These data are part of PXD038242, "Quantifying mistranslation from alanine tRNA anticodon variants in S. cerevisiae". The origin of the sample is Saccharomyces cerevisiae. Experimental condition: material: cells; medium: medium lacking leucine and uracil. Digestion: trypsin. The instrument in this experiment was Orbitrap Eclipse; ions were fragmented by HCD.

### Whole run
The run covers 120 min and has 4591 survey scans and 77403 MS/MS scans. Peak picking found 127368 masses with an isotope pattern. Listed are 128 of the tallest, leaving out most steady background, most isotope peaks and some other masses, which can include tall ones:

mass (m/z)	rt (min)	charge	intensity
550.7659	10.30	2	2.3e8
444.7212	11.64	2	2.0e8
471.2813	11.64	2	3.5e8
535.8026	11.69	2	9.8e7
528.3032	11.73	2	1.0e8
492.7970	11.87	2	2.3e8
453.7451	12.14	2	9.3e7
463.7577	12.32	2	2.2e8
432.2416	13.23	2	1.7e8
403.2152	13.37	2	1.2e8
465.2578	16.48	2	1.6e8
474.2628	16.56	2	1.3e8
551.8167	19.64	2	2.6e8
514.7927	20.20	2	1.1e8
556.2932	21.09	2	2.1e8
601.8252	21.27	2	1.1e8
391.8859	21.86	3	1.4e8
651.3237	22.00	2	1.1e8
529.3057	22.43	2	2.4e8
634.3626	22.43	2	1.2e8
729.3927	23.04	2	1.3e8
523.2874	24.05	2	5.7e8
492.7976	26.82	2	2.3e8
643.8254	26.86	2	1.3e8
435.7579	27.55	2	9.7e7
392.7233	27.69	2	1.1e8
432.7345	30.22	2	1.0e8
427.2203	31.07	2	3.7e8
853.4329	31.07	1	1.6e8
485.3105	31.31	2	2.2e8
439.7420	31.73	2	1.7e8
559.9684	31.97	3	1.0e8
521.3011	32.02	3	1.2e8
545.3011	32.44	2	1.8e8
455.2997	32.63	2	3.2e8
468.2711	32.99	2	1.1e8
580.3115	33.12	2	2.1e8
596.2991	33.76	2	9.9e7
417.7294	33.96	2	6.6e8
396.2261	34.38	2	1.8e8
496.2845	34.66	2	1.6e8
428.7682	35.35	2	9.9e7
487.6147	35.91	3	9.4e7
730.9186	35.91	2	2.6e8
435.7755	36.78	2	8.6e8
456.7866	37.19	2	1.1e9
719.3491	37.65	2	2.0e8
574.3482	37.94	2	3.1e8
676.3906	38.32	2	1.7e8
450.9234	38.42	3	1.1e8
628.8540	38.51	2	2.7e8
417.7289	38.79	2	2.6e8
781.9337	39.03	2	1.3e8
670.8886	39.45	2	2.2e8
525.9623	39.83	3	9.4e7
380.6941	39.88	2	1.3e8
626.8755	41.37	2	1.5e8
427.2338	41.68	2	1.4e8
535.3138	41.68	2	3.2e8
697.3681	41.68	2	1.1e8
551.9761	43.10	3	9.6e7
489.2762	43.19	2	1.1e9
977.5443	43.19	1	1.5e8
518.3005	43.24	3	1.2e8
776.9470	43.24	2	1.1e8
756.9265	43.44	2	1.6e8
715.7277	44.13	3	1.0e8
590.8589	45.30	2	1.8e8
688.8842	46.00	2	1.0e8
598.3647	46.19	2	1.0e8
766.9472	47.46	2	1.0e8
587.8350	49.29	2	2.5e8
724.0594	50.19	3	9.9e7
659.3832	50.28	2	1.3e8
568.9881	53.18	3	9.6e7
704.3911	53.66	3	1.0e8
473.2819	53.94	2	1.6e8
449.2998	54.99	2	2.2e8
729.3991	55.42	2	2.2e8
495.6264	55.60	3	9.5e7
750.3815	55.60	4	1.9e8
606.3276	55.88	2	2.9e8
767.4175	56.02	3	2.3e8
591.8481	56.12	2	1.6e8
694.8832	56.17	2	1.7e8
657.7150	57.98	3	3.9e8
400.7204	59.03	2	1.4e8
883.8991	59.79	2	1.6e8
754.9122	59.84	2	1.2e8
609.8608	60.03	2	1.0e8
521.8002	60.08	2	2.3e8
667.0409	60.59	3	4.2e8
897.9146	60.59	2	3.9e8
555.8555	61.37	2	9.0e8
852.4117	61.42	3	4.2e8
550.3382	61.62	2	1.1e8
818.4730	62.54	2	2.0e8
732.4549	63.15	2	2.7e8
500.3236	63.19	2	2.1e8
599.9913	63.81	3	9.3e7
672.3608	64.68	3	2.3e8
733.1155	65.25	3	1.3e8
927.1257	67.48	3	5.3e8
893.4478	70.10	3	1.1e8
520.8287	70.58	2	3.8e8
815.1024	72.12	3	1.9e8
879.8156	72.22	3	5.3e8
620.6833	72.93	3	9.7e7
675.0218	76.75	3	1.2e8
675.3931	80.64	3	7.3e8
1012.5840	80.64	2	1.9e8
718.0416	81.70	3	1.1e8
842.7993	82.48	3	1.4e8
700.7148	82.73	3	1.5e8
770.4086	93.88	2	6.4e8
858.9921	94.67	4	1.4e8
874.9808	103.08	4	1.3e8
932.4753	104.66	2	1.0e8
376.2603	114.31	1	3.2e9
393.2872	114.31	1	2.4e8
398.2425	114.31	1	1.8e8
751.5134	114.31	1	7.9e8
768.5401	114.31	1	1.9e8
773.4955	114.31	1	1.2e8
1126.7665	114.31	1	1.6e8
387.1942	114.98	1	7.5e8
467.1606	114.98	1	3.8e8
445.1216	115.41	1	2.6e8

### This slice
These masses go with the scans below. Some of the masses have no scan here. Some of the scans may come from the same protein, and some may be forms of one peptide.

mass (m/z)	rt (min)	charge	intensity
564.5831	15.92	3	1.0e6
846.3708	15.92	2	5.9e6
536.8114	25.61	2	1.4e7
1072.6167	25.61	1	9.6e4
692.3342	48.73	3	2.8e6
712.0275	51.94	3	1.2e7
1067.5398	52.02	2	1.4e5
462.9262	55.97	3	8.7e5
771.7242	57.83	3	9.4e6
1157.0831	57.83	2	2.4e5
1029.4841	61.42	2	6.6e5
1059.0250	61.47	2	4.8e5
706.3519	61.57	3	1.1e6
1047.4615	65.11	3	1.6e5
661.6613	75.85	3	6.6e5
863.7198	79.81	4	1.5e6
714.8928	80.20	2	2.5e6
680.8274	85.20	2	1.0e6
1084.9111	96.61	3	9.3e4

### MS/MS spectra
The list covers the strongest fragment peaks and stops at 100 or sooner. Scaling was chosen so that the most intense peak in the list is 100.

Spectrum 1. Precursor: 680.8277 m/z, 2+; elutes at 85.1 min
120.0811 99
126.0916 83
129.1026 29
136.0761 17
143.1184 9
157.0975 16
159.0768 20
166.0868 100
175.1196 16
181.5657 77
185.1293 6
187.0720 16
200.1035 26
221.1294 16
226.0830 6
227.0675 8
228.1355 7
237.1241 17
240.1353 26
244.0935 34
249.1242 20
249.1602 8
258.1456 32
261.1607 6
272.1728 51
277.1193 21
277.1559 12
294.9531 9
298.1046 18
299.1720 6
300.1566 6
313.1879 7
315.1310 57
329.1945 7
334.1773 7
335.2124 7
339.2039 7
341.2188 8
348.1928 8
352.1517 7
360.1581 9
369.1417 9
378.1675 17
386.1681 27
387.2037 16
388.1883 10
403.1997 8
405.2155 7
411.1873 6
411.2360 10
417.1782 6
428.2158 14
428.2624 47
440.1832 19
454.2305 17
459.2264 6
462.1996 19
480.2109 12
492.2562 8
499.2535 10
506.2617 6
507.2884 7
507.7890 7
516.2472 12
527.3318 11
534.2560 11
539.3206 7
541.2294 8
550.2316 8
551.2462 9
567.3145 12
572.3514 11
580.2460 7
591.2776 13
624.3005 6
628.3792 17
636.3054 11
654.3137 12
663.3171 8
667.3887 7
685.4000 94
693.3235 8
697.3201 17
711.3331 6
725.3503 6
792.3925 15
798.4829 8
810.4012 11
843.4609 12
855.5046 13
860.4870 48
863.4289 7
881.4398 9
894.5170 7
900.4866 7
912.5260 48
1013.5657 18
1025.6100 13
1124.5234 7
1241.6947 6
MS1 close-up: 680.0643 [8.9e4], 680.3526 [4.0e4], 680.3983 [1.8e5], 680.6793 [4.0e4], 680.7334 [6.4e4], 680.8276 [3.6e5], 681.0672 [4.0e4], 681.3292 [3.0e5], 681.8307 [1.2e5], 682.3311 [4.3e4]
Fragment assignments:
166.09: y_1 +F
237.12: y_2 +A
352.15: y_3 +D
480.21: y_4 +Q
551.25: y_5 +A
157.10: b_2 +GV
258.15: b_3 +T
405.22: b_4 +F
534.26: b_5 +E
697.32: b_6 +Y
810.40: b_7 +L
881.44: b_8 +A
1124.52: b_10 +QD
462.20: y_4-H2O
240.14: b_3-H2O
387.20: b_4-H2O
516.25: b_5-H2O
792.39: b_7-H2O
863.43: b_8-H2O
129.10: a_2
506.26: a_5
313.19: int. LAQ
315.13: int. AQD
348.19: int. VTF
360.16: int. TFE-H2O
378.17: int. TFE
386.17: int. AQDA
428.22: int. LAQD
440.18: int. FEY
541.23: int. TFEY
120.08: immonium F
136.08: immonium Y
Leading candidate: GVTFEYLAQDAF
Confidence: secure

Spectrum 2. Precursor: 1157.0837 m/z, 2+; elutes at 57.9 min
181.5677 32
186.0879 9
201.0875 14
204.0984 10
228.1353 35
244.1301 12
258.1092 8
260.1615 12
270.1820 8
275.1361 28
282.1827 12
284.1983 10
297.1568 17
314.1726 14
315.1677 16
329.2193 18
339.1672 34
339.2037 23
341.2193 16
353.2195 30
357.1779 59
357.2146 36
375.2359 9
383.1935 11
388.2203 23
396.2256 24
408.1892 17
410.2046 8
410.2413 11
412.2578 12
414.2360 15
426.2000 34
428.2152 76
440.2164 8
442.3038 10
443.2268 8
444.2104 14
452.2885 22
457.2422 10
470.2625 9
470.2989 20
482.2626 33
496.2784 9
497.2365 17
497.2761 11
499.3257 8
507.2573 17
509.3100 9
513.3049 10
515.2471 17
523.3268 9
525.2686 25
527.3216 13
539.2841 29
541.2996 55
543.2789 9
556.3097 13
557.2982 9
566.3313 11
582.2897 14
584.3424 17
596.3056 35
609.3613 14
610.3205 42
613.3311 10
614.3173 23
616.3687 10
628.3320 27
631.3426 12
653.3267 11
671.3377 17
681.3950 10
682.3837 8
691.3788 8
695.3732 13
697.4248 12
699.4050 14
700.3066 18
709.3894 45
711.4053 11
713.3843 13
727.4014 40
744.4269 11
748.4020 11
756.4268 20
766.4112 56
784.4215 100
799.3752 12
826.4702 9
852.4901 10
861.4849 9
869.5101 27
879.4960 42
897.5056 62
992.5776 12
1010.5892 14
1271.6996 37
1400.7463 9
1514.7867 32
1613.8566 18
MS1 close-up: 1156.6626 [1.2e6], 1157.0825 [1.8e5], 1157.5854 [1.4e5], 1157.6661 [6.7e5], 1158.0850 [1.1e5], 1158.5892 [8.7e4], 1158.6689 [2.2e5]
Fragment assignments:
375.24: y_3 +TVR
1271.70: y_12
1400.75: y_13 +E
1514.79: y_14 +N
1613.86: y_15 +V
700.31: b_6
799.38: b_7 +V
Leading candidate: DGGYK[Acetyl]HVNEPTAIASLQDTVR
Confidence: probable

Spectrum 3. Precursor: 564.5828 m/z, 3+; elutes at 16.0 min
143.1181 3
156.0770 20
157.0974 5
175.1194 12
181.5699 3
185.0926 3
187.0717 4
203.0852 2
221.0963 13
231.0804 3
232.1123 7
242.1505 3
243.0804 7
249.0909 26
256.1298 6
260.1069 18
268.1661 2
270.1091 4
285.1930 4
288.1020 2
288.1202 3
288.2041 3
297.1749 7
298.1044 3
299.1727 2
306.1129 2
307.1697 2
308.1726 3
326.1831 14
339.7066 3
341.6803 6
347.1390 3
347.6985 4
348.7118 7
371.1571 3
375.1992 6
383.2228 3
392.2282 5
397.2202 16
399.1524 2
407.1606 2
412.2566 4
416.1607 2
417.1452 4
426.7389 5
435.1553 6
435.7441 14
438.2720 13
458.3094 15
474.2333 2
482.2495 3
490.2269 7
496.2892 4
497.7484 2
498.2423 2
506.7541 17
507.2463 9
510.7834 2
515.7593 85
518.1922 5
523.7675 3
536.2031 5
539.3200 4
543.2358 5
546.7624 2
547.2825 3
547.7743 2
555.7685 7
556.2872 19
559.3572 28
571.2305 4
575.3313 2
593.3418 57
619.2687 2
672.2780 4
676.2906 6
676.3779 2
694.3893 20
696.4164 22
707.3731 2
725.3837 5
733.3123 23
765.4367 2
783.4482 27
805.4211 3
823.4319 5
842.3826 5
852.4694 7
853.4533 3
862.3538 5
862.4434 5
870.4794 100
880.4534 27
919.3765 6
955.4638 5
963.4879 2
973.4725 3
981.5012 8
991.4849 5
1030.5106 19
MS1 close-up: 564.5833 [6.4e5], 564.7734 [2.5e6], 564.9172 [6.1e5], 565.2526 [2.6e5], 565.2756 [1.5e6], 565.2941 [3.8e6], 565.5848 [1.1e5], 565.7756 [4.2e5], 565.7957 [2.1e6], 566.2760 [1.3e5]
Fragment assignments:
175.12: y_1 +R
375.20: y_3 +AE
490.23: y_4 +D
619.27: y_5 +E
676.29: y_6 +G
733.31: y_7 +G
862.35: y_8 +E
919.38: y_9 +G
242.15: b_3 +LGA
412.26: b_4 +K[Acetyl]
307.17: b_6^2+ +SN
143.12: a_2
Leading candidate: LGAK[Acetyl]SNC[Carbamidomethyl]GEGGEDAER
Confidence: probable

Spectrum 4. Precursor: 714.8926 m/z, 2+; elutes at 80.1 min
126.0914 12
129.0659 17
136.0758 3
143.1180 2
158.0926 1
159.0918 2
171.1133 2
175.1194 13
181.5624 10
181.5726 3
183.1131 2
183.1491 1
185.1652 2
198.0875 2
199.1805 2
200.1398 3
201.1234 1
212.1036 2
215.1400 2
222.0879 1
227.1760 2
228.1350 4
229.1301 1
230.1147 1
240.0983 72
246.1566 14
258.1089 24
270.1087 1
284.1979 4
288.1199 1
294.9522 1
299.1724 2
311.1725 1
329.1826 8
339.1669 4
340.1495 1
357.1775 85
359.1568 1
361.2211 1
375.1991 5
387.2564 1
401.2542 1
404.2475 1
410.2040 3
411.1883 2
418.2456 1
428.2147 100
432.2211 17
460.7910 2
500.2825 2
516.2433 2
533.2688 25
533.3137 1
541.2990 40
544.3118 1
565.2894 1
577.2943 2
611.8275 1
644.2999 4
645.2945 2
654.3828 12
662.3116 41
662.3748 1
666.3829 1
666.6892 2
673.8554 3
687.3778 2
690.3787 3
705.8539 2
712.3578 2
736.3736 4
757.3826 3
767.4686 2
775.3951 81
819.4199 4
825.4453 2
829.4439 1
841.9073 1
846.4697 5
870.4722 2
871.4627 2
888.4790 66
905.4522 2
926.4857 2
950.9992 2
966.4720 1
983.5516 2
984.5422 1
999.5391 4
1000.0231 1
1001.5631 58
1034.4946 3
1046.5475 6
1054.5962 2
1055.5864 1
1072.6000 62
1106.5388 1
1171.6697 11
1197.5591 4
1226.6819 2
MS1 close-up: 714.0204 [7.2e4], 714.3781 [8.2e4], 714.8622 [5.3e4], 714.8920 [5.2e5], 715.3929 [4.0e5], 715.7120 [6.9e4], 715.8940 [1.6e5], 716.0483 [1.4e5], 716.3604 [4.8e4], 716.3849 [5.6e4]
Fragment assignments:
175.12: y_1 +R
246.16: y_2 +A
375.20: y_3 +E
432.22: y_4 +G
533.27: y_5 +T
662.31: y_6 +E
775.40: y_7 +L
888.48: y_8 +I
1001.56: y_9 +L
1072.60: y_10 +A
1171.67: y_11 +V
258.11: b_2 +[Acetyl]-SQ
357.18: b_3 +V
428.21: b_4 +A
541.30: b_5 +L
654.38: b_6 +I
767.47: b_7 +L
158.09: y_1-NH3
229.13: y_2-NH3
516.24: y_5-NH3
644.30: y_6-H2O
757.38: y_7-H2O
870.47: y_8-H2O
983.55: y_9-H2O
984.54: y_9-NH3
240.10: b_2-H2O
339.17: b_3-H2O
340.15: b_3-NH3
410.20: b_4-H2O
411.19: b_4-NH3
230.11: a_2
329.18: a_3
143.12: int. VA-CO
171.11: int. VA
199.18: int. LI-CO
200.14: int. QV-CO
227.18: int. LI
228.14: int. QV
270.11: int. ETG-H2O
284.20: int. VAL
288.12: int. ETG
299.17: int. QVA
359.16: int. TGEA
Leading candidate: [Acetyl]-SQVALILETGEAR
Confidence: probable

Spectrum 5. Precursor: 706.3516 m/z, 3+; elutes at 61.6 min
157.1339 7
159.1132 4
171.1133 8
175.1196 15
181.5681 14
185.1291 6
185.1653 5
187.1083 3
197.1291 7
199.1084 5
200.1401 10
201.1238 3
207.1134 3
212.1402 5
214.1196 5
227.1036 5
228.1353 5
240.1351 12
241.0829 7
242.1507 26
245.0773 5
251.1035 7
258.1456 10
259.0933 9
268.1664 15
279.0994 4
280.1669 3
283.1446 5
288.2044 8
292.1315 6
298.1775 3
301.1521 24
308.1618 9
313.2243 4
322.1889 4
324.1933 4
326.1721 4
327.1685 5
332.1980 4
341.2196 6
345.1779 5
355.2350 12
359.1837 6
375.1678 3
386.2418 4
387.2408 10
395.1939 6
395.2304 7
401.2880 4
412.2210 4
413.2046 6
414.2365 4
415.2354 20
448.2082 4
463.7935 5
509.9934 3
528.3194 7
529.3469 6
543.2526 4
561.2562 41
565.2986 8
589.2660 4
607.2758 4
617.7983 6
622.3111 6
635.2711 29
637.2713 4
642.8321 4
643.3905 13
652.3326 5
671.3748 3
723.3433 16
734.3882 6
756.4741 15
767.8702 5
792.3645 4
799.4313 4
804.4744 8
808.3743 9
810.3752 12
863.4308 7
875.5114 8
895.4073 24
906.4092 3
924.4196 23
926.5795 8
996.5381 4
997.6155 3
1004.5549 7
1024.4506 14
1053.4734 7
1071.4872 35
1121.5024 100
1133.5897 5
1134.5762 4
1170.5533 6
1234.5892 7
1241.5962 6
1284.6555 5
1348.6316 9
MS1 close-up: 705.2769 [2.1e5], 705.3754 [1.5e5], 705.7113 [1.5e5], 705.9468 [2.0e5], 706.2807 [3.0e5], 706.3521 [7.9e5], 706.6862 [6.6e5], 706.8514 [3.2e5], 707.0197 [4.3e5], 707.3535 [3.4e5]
Fragment assignments:
175.12: y_1 +R
322.19: y_2 +F
622.31: y_4 +YH
808.37: y_6 +GE
895.41: y_7 +S
448.21: y_7^2+
1024.45: y_8 +E
1121.50: y_9 +P
561.26: y_9^2+
1234.59: y_10 +L
617.80: y_10^2+
1348.63: y_11 +N
767.87: y_13^2+ +SV
326.17: b_3 +[Gln->pyro-Glu]-QTI
413.20: b_4 +S
996.54: b_9
308.16: b_3-H2O
395.19: b_4-H2O
565.30: b_5-H2O
652.33: b_6-H2O
298.18: a_3
301.15: int. SVN
327.17: int. SK[Acetyl]S-H2O
345.18: int. SK[Acetyl]S
414.24: int. SVNL
Leading candidate: [Gln->pyro-Glu]-QTISK[Acetyl]SVNLPESGEYHFR
Confidence: secure

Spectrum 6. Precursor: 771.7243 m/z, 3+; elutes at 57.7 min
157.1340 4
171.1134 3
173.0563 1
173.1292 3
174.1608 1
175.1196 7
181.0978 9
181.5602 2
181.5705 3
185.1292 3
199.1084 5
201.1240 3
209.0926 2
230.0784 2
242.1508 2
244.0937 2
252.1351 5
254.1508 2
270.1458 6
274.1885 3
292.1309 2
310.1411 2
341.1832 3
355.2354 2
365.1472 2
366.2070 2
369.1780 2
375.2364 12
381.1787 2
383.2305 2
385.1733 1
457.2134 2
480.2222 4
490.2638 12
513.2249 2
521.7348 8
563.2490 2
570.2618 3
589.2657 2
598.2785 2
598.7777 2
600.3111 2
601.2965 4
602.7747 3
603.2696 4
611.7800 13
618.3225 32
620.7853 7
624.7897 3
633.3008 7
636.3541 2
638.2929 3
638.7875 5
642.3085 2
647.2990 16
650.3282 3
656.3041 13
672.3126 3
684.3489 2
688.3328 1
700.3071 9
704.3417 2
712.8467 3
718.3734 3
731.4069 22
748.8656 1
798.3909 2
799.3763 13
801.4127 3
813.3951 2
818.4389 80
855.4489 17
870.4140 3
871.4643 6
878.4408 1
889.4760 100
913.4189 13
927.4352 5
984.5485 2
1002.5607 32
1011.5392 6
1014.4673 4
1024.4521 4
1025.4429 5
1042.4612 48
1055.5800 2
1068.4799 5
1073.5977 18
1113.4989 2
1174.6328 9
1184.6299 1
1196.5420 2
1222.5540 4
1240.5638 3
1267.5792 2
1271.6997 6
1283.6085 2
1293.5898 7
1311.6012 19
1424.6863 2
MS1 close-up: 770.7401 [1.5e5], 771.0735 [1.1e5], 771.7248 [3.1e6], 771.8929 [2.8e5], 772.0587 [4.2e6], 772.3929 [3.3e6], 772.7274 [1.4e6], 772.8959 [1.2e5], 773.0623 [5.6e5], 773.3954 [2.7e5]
Same neutral mass as scan 2, in a different charge state and at about the same time. The peaks in common include scan 2's b_6, b_7, y_3 and y_12.
Fragment assignments:
175.12: y_1 +R
274.19: y_2 +V
375.24: y_3 +T
490.26: y_4 +D
618.32: y_5 +Q
731.41: y_6 +L
366.21: y_6^2+
818.44: y_7 +S
889.48: y_8 +A
1002.56: y_9 +I
1073.60: y_10 +A
1271.70: y_12 +PT
636.35: y_12^2+
173.06: b_2 +DG
230.08: b_3 +G
563.25: b_5 +YK[Acetyl]
700.31: b_6 +H
799.38: b_7 +V
913.42: b_8 +N
457.21: b_8^2+
1042.46: b_9 +E
521.73: b_9^2+
570.26: b_10^2+ +P
1240.56: b_11 +T
620.79: b_11^2+
1311.60: b_12 +A
656.30: b_12^2+
1424.69: b_13 +I
712.85: b_13^2+
600.31: y_5-H2O
601.30: y_5-NH3
801.41: y_7-NH3
871.46: y_8-H2O
984.55: y_9-H2O
1055.58: y_10-H2O
1024.45: b_9-H2O
1025.44: b_9-NH3
513.22: b_9-NH3^2+
1222.55: b_11-H2O
611.78: b_11-H2O^2+
1293.59: b_12-H2O
647.30: b_12-H2O^2+
672.31: a_6
1014.47: a_9
1283.61: a_12
157.13: int. AI-CO
171.11: int. PT-CO
173.13: int. SL-CO
181.10: int. PT-H2O
185.13: int. AI
199.11: int. PT
201.12: int. SL
242.15: int. LQ
244.09: int. NE
252.14: int. PTA-H2O
270.15: int. PTA
383.23: int. PTAI
480.22: int. HVNE
Leading candidate: DGGYK[Acetyl]HVNEPTAIASLQDTVR
Confidence: secure

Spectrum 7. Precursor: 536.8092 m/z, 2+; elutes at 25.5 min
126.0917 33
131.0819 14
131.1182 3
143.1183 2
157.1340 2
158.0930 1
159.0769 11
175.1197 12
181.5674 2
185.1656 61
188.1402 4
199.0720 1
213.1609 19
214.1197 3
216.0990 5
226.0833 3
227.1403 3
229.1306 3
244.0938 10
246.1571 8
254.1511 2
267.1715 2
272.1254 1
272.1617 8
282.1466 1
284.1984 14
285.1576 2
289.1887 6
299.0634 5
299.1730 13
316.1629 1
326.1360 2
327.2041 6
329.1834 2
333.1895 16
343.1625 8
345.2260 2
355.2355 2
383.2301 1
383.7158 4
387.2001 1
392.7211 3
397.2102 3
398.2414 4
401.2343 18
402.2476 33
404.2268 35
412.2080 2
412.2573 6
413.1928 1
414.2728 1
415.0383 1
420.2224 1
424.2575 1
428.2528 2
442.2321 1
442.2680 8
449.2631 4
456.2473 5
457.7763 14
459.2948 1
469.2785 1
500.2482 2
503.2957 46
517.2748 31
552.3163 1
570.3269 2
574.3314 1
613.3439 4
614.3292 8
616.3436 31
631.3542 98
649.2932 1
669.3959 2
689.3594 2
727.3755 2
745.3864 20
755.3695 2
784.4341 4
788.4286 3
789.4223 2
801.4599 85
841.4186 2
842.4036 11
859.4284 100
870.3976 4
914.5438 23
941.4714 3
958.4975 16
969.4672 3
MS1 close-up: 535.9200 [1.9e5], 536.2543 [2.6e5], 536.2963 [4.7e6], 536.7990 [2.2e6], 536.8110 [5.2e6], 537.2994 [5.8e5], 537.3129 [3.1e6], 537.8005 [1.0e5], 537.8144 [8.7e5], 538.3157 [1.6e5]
Fragment assignments:
175.12: y_1 +R
246.16: y_2 +A
333.19: y_3 +S
404.23: y_4 +A
503.30: y_5 +V
631.35: y_6 +Q
801.46: y_7 +K[Acetyl]
401.23: y_7^2+
914.54: y_8 +I
457.78: y_8^2+
159.08: b_2 +SA
272.16: b_3 +I
442.27: b_4 +K[Acetyl]
570.33: b_5 +Q
669.40: b_6 +V
158.09: y_1-NH3
229.13: y_2-NH3
316.16: y_3-NH3
387.20: y_4-NH3
613.34: y_6-H2O
614.33: y_6-NH3
784.43: y_7-NH3
392.72: y_7-NH3^2+
449.26: y_8-NH3^2+
254.15: b_3-H2O
424.26: b_4-H2O
552.32: b_5-H2O
131.08: a_2
414.27: a_4
284.20: int. IK[Acetyl]
299.17: int. K[Acetyl]Q
329.18: int. VASA
355.24: int. AIK[Acetyl]
398.24: int. K[Acetyl]QV
412.26: int. IK[Acetyl]Q
469.28: int. K[Acetyl]QVA
126.09: immonium K(ac)-NH3
143.12: immonium K(ac)
Leading candidate: SAIK[Acetyl]QVASAR
Confidence: secure

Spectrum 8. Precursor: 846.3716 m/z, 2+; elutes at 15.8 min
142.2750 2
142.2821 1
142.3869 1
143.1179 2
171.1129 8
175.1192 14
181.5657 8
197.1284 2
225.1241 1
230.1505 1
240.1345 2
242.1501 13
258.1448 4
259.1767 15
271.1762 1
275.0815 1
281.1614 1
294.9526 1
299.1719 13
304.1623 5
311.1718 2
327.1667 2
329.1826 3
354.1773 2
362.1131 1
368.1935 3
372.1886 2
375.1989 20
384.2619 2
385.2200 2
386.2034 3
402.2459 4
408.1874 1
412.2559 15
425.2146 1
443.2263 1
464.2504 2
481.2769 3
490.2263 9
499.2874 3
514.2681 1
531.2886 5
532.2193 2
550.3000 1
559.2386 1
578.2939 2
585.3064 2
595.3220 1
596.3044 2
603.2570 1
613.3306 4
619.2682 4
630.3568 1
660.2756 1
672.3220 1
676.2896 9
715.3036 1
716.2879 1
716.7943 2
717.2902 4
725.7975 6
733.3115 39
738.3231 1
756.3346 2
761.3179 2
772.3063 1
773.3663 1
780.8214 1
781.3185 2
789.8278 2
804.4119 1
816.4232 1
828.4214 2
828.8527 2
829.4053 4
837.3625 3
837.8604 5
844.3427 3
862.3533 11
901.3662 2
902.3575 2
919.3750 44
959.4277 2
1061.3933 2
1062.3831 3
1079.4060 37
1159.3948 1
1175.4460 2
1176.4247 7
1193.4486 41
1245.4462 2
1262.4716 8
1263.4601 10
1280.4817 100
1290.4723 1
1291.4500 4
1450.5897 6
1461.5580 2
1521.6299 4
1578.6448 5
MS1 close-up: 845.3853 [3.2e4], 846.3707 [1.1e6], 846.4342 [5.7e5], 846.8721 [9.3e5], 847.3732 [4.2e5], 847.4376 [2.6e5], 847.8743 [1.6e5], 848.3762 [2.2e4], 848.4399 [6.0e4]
The same neutral mass as scan 3, at another charge and at about the same time. The peaks in common include that scan's y_1, y_3, y_4, y_5, y_6, y_7, y_8 and y_9.
Fragment assignments:
175.12: y_1 +R
304.16: y_2 +E
375.20: y_3 +A
490.23: y_4 +D
619.27: y_5 +E
676.29: y_6 +G
733.31: y_7 +G
862.35: y_8 +E
919.38: y_9 +G
1079.41: y_10 +C[Carbamidomethyl]
1193.45: y_11 +N
1280.48: y_12 +S
1450.59: y_13 +K[Acetyl]
725.80: y_13^2+
1521.63: y_14 +A
761.32: y_14^2+
1578.64: y_15 +G
789.83: y_15^2+
171.11: b_2 +LG
242.15: b_3 +A
412.26: b_4 +K[Acetyl]
499.29: b_5 +S
613.33: b_6 +N
773.37: b_7 +C[Carbamidomethyl]
959.43: b_9 +GE
715.30: y_7-H2O
716.29: y_7-NH3
844.34: y_8-H2O
901.37: y_9-H2O
902.36: y_9-NH3
1061.39: y_10-H2O
1062.38: y_10-NH3
1175.45: y_11-H2O
1176.42: y_11-NH3
1262.47: y_12-H2O
1263.46: y_12-NH3
716.79: y_13-H2O^2+
717.29: y_13-NH3^2+
780.82: y_15-H2O^2+
781.32: y_15-NH3^2+
481.28: b_5-H2O
595.32: b_6-H2O
596.30: b_6-NH3
756.33: b_7-NH3
143.12: a_2
384.26: a_4
837.36: precursor-H2O^2+
837.86: precursor-NH3^2+
230.15: int. K[Acetyl]S-CO
240.13: int. K[Acetyl]S-H2O
258.14: int. K[Acetyl]S
275.08: int. NC[Carbamidomethyl]
299.17: int. GAK[Acetyl]
311.17: int. AK[Acetyl]S-H2O
329.18: int. AK[Acetyl]S
354.18: int. K[Acetyl]SN-H2O
362.11: int. SNC[Carbamidomethyl]
372.19: int. K[Acetyl]SN
386.20: int. GAK[Acetyl]S
443.23: int. AK[Acetyl]SN
532.22: int. K[Acetyl]SNC[Carbamidomethyl]
Leading candidate: LGAK[Acetyl]SNC[Carbamidomethyl]GEGGEDAER
Confidence: secure

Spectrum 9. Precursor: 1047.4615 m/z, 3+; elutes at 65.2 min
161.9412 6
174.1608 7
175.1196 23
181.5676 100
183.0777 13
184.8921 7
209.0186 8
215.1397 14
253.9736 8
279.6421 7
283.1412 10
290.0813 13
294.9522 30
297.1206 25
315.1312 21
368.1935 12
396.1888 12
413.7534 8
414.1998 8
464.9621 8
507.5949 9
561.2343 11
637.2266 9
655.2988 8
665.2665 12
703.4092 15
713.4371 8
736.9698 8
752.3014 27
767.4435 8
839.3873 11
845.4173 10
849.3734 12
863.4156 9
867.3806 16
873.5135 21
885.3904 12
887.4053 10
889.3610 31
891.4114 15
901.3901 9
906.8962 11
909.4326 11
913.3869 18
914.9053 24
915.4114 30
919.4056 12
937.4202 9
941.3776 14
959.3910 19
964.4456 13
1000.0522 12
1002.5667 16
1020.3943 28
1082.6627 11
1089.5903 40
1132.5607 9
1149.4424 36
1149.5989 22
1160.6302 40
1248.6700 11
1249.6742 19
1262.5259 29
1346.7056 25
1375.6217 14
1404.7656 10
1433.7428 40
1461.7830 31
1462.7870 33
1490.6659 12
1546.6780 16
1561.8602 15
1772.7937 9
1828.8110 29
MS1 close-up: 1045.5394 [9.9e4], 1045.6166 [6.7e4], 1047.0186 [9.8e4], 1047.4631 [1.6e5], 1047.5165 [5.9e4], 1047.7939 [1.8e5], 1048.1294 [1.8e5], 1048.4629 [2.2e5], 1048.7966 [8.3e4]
Fragment assignments:
175.12: y_1 +R
665.27: y_5
752.30: y_6 +S
889.36: y_7 +H
1020.39: y_8 +M
1149.44: y_9 +E
1262.53: y_10 +L
1375.62: y_11 +L
1546.68: y_13 +GN
1828.81: y_16 +GPQ
914.91: y_16^2+
964.45: y_17^2+ +V
315.13: b_3 +EAN
414.20: b_4 +V
561.23: b_5 +M[Oxidation]
183.08: b_2-H2O
297.12: b_3-H2O
396.19: b_4-H2O
283.14: int. GPQ
915.41: y_16^2+ M+1
Leading candidate: EANVM[Oxidation]SLEC[Carbamidomethyl]YVGPQGNLLEMHSSQC[Carbamidomethyl]DR
Confidence: secure

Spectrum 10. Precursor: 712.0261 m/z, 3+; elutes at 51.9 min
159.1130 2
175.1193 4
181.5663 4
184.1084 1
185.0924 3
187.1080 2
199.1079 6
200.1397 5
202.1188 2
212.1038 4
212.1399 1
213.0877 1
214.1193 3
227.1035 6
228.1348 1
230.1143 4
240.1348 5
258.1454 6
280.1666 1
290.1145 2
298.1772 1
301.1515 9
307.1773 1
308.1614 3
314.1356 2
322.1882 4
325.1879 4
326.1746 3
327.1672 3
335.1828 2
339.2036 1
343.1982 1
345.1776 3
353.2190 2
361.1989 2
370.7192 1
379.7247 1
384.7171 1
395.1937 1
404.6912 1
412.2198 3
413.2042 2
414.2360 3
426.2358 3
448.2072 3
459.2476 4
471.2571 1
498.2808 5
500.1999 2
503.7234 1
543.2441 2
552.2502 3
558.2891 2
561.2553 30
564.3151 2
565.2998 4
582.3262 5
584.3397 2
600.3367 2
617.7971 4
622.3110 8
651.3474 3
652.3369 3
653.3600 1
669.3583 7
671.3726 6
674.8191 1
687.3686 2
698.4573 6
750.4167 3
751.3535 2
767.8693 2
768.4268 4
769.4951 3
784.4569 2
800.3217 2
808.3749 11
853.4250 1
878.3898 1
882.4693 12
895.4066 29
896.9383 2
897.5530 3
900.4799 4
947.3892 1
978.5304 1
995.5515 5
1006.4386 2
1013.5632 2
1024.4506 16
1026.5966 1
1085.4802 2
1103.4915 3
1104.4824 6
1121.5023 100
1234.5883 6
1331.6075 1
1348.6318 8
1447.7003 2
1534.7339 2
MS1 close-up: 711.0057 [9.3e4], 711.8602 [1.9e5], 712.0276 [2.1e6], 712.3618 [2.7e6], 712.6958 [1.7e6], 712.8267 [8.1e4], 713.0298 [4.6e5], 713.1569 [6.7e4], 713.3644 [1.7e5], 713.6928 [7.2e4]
Compared with scan 5, this peptide measures about 17.02 Da heavier. Shared peaks include scan 5's y_7^2+, y_8, y_9, y_9^2+, y_10, y_10^2+, y_11 and y_13^2+. Moved by the same mass: that scan's b_3 to 343.20, b_9 to 1013.56.
Fragment assignments:
175.12: y_1 +R
322.19: y_2 +F
459.25: y_3 +H
622.31: y_4 +Y
751.35: y_5 +E
808.37: y_6 +G
404.69: y_6^2+
895.41: y_7 +S
448.21: y_7^2+
1024.45: y_8 +E
1121.50: y_9 +P
561.26: y_9^2+
1234.59: y_10 +L
617.80: y_10^2+
1348.63: y_11 +N
674.82: y_11^2+
1447.70: y_12 +V
1534.73: y_13 +S
767.87: y_13^2+
230.11: b_2 +QT
343.20: b_3 +I
600.34: b_5 +SK[Acetyl]
687.37: b_6 +S
900.48: b_8 +VN
1013.56: b_9 +L
1006.44: y_8-H2O
503.72: y_8-H2O^2+
1103.49: y_9-H2O
1104.48: y_9-NH3
552.25: y_9-H2O^2+
1331.61: y_11-NH3
212.10: b_2-H2O
213.09: b_2-NH3
325.19: b_3-H2O
326.17: b_3-NH3
412.22: b_4-H2O
413.20: b_4-NH3
582.33: b_5-H2O
669.36: b_6-H2O
335.18: b_6-H2O^2+
768.43: b_7-H2O
384.72: b_7-H2O^2+
882.47: b_8-H2O
995.55: b_9-H2O
498.28: b_9-H2O^2+
202.12: a_2
159.11: int. SV-CO
187.11: int. SV
199.11: int. PE-CO
200.14: int. NL-CO
214.12: int. VN
227.10: int. PE
228.13: int. NL
240.13: int. SK[Acetyl]-H2O
258.15: int. SK[Acetyl]
301.15: int. SVN
314.14: int. PES
327.17: int. SK[Acetyl]S-H2O
345.18: int. SK[Acetyl]S
414.24: int. SVNL
471.26: int. K[Acetyl]SVN
500.20: int. PESGE
Leading candidate: QTISK[Acetyl]SVNLPESGEYHFR
Confidence: secure

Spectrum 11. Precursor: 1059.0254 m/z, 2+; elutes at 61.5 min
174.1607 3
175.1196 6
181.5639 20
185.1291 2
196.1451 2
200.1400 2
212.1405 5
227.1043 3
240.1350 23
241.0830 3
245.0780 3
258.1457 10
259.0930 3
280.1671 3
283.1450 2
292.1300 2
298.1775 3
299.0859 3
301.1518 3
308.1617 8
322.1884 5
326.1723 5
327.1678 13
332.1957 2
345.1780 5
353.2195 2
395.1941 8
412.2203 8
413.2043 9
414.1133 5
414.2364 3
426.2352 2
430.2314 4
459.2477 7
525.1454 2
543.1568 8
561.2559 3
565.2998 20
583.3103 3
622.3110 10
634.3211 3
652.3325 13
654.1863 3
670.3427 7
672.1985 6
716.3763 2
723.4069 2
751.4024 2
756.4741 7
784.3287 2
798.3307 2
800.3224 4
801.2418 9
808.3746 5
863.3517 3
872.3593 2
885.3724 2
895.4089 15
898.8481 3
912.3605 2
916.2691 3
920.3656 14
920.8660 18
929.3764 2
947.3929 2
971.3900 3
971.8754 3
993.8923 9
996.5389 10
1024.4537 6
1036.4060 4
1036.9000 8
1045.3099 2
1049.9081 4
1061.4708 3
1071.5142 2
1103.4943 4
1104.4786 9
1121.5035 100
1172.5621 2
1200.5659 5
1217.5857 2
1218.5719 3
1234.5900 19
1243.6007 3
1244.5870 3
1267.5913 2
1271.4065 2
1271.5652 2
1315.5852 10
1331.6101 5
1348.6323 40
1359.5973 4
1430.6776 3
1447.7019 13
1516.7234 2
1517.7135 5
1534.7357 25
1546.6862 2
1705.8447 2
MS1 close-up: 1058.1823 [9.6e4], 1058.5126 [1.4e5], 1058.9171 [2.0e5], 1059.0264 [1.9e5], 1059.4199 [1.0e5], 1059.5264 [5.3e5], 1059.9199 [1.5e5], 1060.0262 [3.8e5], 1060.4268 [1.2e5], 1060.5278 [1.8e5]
Same neutral mass as scan 5, in a different charge state and at about the same time. Recurring here: scan 5's y_4, y_6, y_7, y_8, y_9, y_9^2+, y_10 and y_11.
Fragment assignments:
175.12: y_1 +R
322.19: y_2 +F
459.25: y_3 +H
622.31: y_4 +Y
808.37: y_6 +GE
895.41: y_7 +S
1024.45: y_8 +E
1121.50: y_9 +P
561.26: y_9^2+
1234.59: y_10 +L
1348.63: y_11 +N
1447.70: y_12 +V
1534.74: y_13 +S
326.17: b_3 +[Gln->pyro-Glu]-QTI
413.20: b_4 +S
583.31: b_5 +K[Acetyl]
670.34: b_6 +S
996.54: b_9 +VNL
1103.49: y_9-H2O
1104.48: y_9-NH3
1331.61: y_11-NH3
1430.68: y_12-NH3
1516.72: y_13-H2O
1517.71: y_13-NH3
308.16: b_3-H2O
395.19: b_4-H2O
565.30: b_5-H2O
652.33: b_6-H2O
751.40: b_7-H2O
298.18: a_3
227.10: int. PE
240.14: int. SK[Acetyl]-H2O
258.15: int. SK[Acetyl]
301.15: int. SVN
327.17: int. SK[Acetyl]S-H2O
345.18: int. SK[Acetyl]S
414.24: int. SVNL
Leading candidate: [Gln->pyro-Glu]-QTISK[Acetyl]SVNLPESGEYHFR
Confidence: secure

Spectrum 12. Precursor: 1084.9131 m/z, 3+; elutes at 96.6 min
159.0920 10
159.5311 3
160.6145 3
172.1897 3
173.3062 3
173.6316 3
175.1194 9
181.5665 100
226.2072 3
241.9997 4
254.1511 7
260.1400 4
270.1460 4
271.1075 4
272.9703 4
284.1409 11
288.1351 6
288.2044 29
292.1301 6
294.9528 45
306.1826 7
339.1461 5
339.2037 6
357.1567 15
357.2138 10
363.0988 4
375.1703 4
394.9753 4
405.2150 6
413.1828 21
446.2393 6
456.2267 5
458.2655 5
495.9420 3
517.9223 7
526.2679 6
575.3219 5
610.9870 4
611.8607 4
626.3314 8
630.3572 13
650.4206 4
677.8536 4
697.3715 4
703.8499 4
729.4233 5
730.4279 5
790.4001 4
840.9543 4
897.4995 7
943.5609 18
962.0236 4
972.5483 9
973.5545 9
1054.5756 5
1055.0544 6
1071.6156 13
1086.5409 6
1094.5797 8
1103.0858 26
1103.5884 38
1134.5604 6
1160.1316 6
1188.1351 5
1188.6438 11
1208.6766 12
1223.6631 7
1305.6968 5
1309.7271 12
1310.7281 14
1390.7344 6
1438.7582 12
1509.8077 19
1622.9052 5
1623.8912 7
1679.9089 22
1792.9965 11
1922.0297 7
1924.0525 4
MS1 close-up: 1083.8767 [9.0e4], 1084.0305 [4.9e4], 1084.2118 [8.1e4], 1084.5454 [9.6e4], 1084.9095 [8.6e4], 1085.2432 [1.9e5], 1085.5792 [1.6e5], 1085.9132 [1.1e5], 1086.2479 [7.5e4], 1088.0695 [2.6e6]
Fragment assignments:
175.12: y_1 +R
288.20: y_2 +L
630.36: y_5 +LND
729.42: y_6 +V
943.56: y_8 +TL
1071.62: y_9 +Q
1208.68: y_10 +H
1309.73: y_11 +T
1438.76: y_12 +E
1509.81: y_13 +A
1622.91: y_14 +L
1679.91: y_15 +G
1793.00: y_16 +L
1922.03: y_17 +E
1054.58: y_18^2+ +W
1103.09: y_19^2+ +P
1188.14: y_21^2+ +GL
1223.66: y_22^2+ +A
288.14: b_2 +WT
375.17: b_3 +S
1094.58: y_19-NH3^2+
357.16: b_3-H2O
456.23: b_4-H2O
626.33: b_5-H2O
260.14: a_2
292.13: int. YAG
339.20: int. AGLP
357.21: int. SVK[Acetyl]
405.22: int. K[Acetyl]YA
413.18: int. PWE
458.27: int. TSVK[Acetyl]
526.27: int. LPWE
159.09: immonium W
1103.59: y_19^2+ M+1
1188.64: y_21^2+ M+1
1310.73: y_11 M+1
Leading candidate: WTSVK[Acetyl]YAGLPWELGLAETHQTLVLNDLR
Confidence: secure

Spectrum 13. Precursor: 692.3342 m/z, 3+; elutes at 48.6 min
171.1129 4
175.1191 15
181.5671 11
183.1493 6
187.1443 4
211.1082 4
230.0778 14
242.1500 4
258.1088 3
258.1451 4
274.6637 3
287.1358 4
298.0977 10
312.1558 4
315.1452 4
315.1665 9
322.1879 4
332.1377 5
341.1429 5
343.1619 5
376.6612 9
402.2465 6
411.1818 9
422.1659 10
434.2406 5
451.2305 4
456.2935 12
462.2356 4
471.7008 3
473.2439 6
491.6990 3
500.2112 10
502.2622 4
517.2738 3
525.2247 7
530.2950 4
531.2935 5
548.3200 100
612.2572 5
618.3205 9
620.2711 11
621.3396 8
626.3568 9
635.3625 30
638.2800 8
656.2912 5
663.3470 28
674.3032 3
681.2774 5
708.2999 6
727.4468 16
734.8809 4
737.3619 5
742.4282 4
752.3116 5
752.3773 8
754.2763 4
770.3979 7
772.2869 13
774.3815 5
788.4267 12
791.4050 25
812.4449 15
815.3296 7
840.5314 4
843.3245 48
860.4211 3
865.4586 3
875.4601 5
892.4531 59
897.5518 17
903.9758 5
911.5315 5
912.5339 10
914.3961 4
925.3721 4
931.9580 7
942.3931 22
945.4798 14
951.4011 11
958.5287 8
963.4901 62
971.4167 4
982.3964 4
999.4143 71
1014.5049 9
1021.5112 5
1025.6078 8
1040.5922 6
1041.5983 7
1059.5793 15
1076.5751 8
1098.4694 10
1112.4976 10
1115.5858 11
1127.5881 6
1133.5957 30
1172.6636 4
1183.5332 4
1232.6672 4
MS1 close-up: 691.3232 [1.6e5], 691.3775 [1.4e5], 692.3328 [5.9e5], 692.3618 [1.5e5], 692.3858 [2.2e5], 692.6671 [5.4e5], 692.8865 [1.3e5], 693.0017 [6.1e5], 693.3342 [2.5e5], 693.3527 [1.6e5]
Fragment assignments:
175.12: y_1 +R
548.32: y_4 +PYL
274.66: y_4^2+
663.35: y_5 +D
791.41: y_6 +Q
892.45: y_7 +T
963.49: y_8 +A
1076.58: y_9 +I
1133.60: y_10 +G
1232.67: y_11 +V
298.10: b_2 +C[Carbamidomethyl]H
411.18: b_3 +L
525.22: b_4 +N
612.26: b_5 +S
772.29: b_6 +C[Carbamidomethyl]
843.32: b_7 +A
422.17: b_7^2+
942.39: b_8 +V
471.70: b_8^2+
999.41: b_9 +G
500.21: b_9^2+
1112.50: b_10 +I
1183.53: b_11 +A
434.24: y_3-NH3
531.29: y_4-NH3
774.38: y_6-NH3
945.48: y_8-H2O
473.24: y_8-H2O^2+
1115.59: y_10-H2O
754.28: b_6-H2O
925.37: b_8-NH3
982.40: b_9-NH3
491.70: b_9-NH3^2+
815.33: a_7
914.40: a_8
971.42: a_9
171.11: int. AV
242.15: int. GIA
315.17: int. LNS
341.14: int. QDP
Leading candidate: C[Carbamidomethyl]HLNSC[Carbamidomethyl]AVGIATQDPYLR
Confidence: secure

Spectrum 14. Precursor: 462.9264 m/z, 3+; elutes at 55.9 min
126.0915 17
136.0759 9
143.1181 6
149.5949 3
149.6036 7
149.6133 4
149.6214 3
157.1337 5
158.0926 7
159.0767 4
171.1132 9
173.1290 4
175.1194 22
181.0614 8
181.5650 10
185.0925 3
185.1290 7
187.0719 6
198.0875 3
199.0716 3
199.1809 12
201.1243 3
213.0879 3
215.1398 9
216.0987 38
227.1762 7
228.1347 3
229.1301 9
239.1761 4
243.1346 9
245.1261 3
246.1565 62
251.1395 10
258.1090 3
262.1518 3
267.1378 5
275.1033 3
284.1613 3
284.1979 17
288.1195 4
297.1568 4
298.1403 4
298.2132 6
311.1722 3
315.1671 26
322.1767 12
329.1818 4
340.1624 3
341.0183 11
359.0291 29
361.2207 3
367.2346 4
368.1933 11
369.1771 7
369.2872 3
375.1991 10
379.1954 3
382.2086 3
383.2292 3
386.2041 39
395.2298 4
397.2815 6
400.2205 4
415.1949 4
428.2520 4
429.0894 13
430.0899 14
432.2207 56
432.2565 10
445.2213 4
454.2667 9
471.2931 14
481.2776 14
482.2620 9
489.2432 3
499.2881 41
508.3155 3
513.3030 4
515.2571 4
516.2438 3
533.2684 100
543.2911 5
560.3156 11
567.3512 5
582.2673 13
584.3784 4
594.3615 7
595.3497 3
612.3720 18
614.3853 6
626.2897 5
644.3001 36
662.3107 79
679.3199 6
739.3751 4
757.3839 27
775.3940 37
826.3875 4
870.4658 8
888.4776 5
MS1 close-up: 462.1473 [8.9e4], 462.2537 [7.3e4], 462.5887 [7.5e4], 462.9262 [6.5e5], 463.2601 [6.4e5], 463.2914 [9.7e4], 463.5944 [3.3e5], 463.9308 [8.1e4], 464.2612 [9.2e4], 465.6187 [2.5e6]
Relative to scan 4, the neutral mass is about 42.01 Da lighter. Shared peaks include scan 4's y_1, y_2, y_3, y_4, y_5, y_6, y_7 and y_8. Shifted by that mass: that scan's b_2 to 216.10, b_3 to 315.17, b_4 to 386.20, b_5 to 499.29, b_6 to 612.37.
Fragment assignments:
175.12: y_1 +R
246.16: y_2 +A
375.20: y_3 +E
432.22: y_4 +G
533.27: y_5 +T
267.14: y_5^2+
662.31: y_6 +E
775.39: y_7 +L
888.48: y_8 +I
216.10: b_2 +SQ
315.17: b_3 +V
386.20: b_4 +A
499.29: b_5 +L
612.37: b_6 +I
158.09: y_1-NH3
229.13: y_2-NH3
415.19: y_4-NH3
515.26: y_5-H2O
516.24: y_5-NH3
644.30: y_6-H2O
757.38: y_7-H2O
379.20: y_7-H2O^2+
870.47: y_8-H2O
198.09: b_2-H2O
199.07: b_2-NH3
297.16: b_3-H2O
298.14: b_3-NH3
368.19: b_4-H2O
369.18: b_4-NH3
481.28: b_5-H2O
482.26: b_5-NH3
594.36: b_6-H2O
595.35: b_6-NH3
471.29: a_5
584.38: a_6
143.12: int. VA-CO
157.13: int. AL-CO
159.08: int. TG
171.11: int. VA
185.13: int. AL
187.07: int. GE
199.18: int. LI-CO
215.14: int. LE-CO
227.18: int. LI
228.13: int. QV
243.13: int. LE
258.11: int. GEA
284.20: int. VAL
288.12: int. ETG
298.21: int. ALI
397.28: int. VALI
Leading candidate: SQVALILETGEAR
Confidence: secure

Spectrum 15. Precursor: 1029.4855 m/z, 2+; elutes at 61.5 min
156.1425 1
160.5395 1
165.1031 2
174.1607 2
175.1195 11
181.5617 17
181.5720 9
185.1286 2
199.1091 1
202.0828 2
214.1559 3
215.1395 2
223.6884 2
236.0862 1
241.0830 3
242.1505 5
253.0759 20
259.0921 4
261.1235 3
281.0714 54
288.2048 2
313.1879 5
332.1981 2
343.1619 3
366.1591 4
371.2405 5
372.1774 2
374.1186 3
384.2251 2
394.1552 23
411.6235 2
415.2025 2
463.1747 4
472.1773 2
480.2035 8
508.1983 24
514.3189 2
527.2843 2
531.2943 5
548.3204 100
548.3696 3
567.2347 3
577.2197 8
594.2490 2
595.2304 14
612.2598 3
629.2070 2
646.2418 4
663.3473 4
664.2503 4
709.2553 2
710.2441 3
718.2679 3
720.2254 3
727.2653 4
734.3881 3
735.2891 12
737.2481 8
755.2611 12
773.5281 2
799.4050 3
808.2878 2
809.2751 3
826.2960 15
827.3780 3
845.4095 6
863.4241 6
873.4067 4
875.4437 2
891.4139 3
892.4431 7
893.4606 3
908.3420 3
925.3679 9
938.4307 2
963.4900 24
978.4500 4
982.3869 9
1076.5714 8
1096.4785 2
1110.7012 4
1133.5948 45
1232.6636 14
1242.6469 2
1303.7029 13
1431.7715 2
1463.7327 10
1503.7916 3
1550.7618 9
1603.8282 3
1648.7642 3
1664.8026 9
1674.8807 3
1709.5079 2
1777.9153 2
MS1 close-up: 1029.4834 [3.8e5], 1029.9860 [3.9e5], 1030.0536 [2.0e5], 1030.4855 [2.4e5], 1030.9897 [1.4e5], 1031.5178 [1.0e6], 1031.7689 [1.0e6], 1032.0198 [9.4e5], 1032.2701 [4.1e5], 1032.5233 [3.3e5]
Relative to scan 13, this peptide measures about 17.02 Da lighter. The peaks in common include scan 13's y_1, y_4, y_5, y_8, y_9, y_10 and y_11. Moved by the same mass: scan 13's b_2 to 281.07, b_3 to 394.16, b_4 to 508.20, b_5 to 595.23, b_6 to 755.26.
Fragment assignments:
175.12: y_1 +R
288.20: y_2 +L
548.32: y_4 +PY
663.35: y_5 +D
963.49: y_8 +ATQ
1076.57: y_9 +I
1133.59: y_10 +G
1232.66: y_11 +V
1303.70: y_12 +A
1463.73: y_13 +C[Carbamidomethyl]
1550.76: y_14 +S
1664.80: y_15 +N
281.07: b_2 +C[Pyro-carbamidomethyl]H
394.16: b_3 +L
508.20: b_4 +N
595.23: b_5 +S
755.26: b_6 +C[Carbamidomethyl]
826.30: b_7 +A
925.37: b_8 +V
982.39: b_9 +G
531.29: y_4-NH3
577.22: b_5-H2O
737.25: b_6-H2O
808.29: b_7-H2O
809.28: b_7-NH3
908.34: b_8-NH3
253.08: a_2
366.16: a_3
480.20: a_4
567.23: a_5
727.27: a_6
185.13: int. IA
202.08: int. NS
242.15: int. GIA
261.12: int. PY
Leading candidate: C[Pyro-carbamidomethyl]HLNSC[Carbamidomethyl]AVGIATQDPYLR
Confidence: favoured

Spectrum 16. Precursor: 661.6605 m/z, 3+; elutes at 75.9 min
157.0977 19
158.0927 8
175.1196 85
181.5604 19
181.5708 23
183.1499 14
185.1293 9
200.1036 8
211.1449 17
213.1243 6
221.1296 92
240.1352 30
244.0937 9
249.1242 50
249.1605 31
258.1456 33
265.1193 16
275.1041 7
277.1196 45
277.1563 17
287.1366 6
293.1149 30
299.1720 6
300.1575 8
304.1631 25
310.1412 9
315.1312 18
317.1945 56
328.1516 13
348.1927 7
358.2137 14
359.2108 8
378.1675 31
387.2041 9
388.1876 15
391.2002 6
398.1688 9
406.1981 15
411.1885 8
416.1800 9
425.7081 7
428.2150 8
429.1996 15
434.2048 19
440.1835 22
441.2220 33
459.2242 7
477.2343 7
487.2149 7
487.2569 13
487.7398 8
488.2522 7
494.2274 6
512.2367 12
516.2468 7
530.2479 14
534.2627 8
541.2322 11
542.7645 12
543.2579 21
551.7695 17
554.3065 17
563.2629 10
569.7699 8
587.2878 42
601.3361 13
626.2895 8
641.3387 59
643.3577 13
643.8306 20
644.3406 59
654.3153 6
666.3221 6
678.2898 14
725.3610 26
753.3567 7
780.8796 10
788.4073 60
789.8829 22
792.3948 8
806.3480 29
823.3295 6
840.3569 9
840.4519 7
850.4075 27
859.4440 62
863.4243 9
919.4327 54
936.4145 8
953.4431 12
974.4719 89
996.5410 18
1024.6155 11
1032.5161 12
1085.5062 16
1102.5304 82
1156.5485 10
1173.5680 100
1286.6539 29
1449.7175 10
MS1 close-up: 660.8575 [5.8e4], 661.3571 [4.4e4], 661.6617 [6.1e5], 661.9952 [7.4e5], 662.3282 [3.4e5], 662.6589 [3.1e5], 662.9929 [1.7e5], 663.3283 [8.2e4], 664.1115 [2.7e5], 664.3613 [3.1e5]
Compared with scan 1, the neutral mass is about 622.32 Da heavier. Recurring here: that scan's b_2, b_3 and b_5. Moved by the same mass: that scan's y_1 to 788.41 (y_6 here), y_2 to 859.44 (y_7 here), y_3 to 974.47 (y_8 here), y_4 to 1102.53 (y_9 here), y_5 to 1173.57 (y_10 here).
Fragment assignments:
175.12: y_1 +R
304.16: y_2 +E
441.22: y_3 +H
554.31: y_4 +L
641.34: y_5 +S
788.41: y_6 +F
859.44: y_7 +A
974.47: y_8 +D
487.74: y_8^2+
1102.53: y_9 +Q
551.77: y_9^2+
1173.57: y_10 +A
587.29: y_10^2+
1286.65: y_11 +L
643.83: y_11^2+
1449.72: y_12 +Y
725.36: y_12^2+
789.88: y_13^2+ +E
863.42: y_14^2+ +F
157.10: b_2 +GV
258.15: b_3 +T
534.26: b_5 +FE
158.09: y_1-NH3
287.14: y_2-NH3
1085.51: y_9-NH3
542.76: y_9-H2O^2+
543.26: y_9-NH3^2+
1156.55: y_10-NH3
780.88: y_13-H2O^2+
240.14: b_3-H2O
387.20: b_4-H2O
516.25: b_5-H2O
792.39: b_7-H2O
185.13: int. LA
200.10: int. AQ
221.13: int. TF-CO
244.09: int. QD
249.12: int. TF
249.16: int. YL-CO
265.12: int. EY-CO
275.10: int. EY-H2O
277.12: int. FE
277.16: int. YL
293.11: int. EY
315.13: int. AQD
348.19: int. VTF
378.17: int. TFE
388.19: int. EYL-H2O
406.20: int. EYL
428.22: int. LAQD
440.18: int. FEY
477.23: int. VTFE
541.23: int. TFEY
Leading candidate: GVTFEYLAQDAFSLHER
Confidence: secure

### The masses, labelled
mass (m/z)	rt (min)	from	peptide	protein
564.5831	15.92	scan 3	LGAK[Acetyl]SNC[Carbamidomethyl]GEGGEDAER	GLT1
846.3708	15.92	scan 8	LGAK[Acetyl]SNC[Carbamidomethyl]GEGGEDAER	GLT1
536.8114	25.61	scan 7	SAIK[Acetyl]QVASAR	GLT1
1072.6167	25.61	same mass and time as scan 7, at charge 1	SAIK[Acetyl]QVASAR	GLT1
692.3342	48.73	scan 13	C[Carbamidomethyl]HLNSC[Carbamidomethyl]AVGIATQDPYLR	GLT1
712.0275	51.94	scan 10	QTISK[Acetyl]SVNLPESGEYHFR	GLT1
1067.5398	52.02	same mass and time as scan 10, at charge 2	QTISK[Acetyl]SVNLPESGEYHFR	GLT1
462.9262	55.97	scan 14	SQVALILETGEAR	GLT1
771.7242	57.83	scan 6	DGGYK[Acetyl]HVNEPTAIASLQDTVR	GLT1
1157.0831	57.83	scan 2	DGGYK[Acetyl]HVNEPTAIASLQDTVR	GLT1
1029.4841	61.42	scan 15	C[Pyro-carbamidomethyl]HLNSC[Carbamidomethyl]AVGIATQDPYLR (uncertain)	GLT1, if the peptide is right
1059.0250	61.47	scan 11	[Gln->pyro-Glu]-QTISK[Acetyl]SVNLPESGEYHFR	GLT1
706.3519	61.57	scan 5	[Gln->pyro-Glu]-QTISK[Acetyl]SVNLPESGEYHFR	GLT1
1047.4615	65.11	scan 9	EANVM[Oxidation]SLEC[Carbamidomethyl]YVGPQGNLLEMHSSQC[Carbamidomethyl]DR	GLT1
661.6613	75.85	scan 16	GVTFEYLAQDAFSLHER	GLT1
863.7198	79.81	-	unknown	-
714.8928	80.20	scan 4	[Acetyl]-SQVALILETGEAR	GLT1
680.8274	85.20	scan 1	GVTFEYLAQDAF	GLT1
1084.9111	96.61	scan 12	WTSVK[Acetyl]YAGLPWELGLAETHQTLVLNDLR	GLT1

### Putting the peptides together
- Scans 1, 2, 3, 4, 5, 6, 7, 8, 9, 10, 11, 12, 13, 14 and 16: 10 peptides of Glutamate synthase [NADH] (GLT1, Q12680). These scans cover residues 581-607, 707-719, 824-840, 846-884, 961-976, 988-997, 1118-1145 and 1191-1208 of its 2145 residues. Scan 15 may belong here too.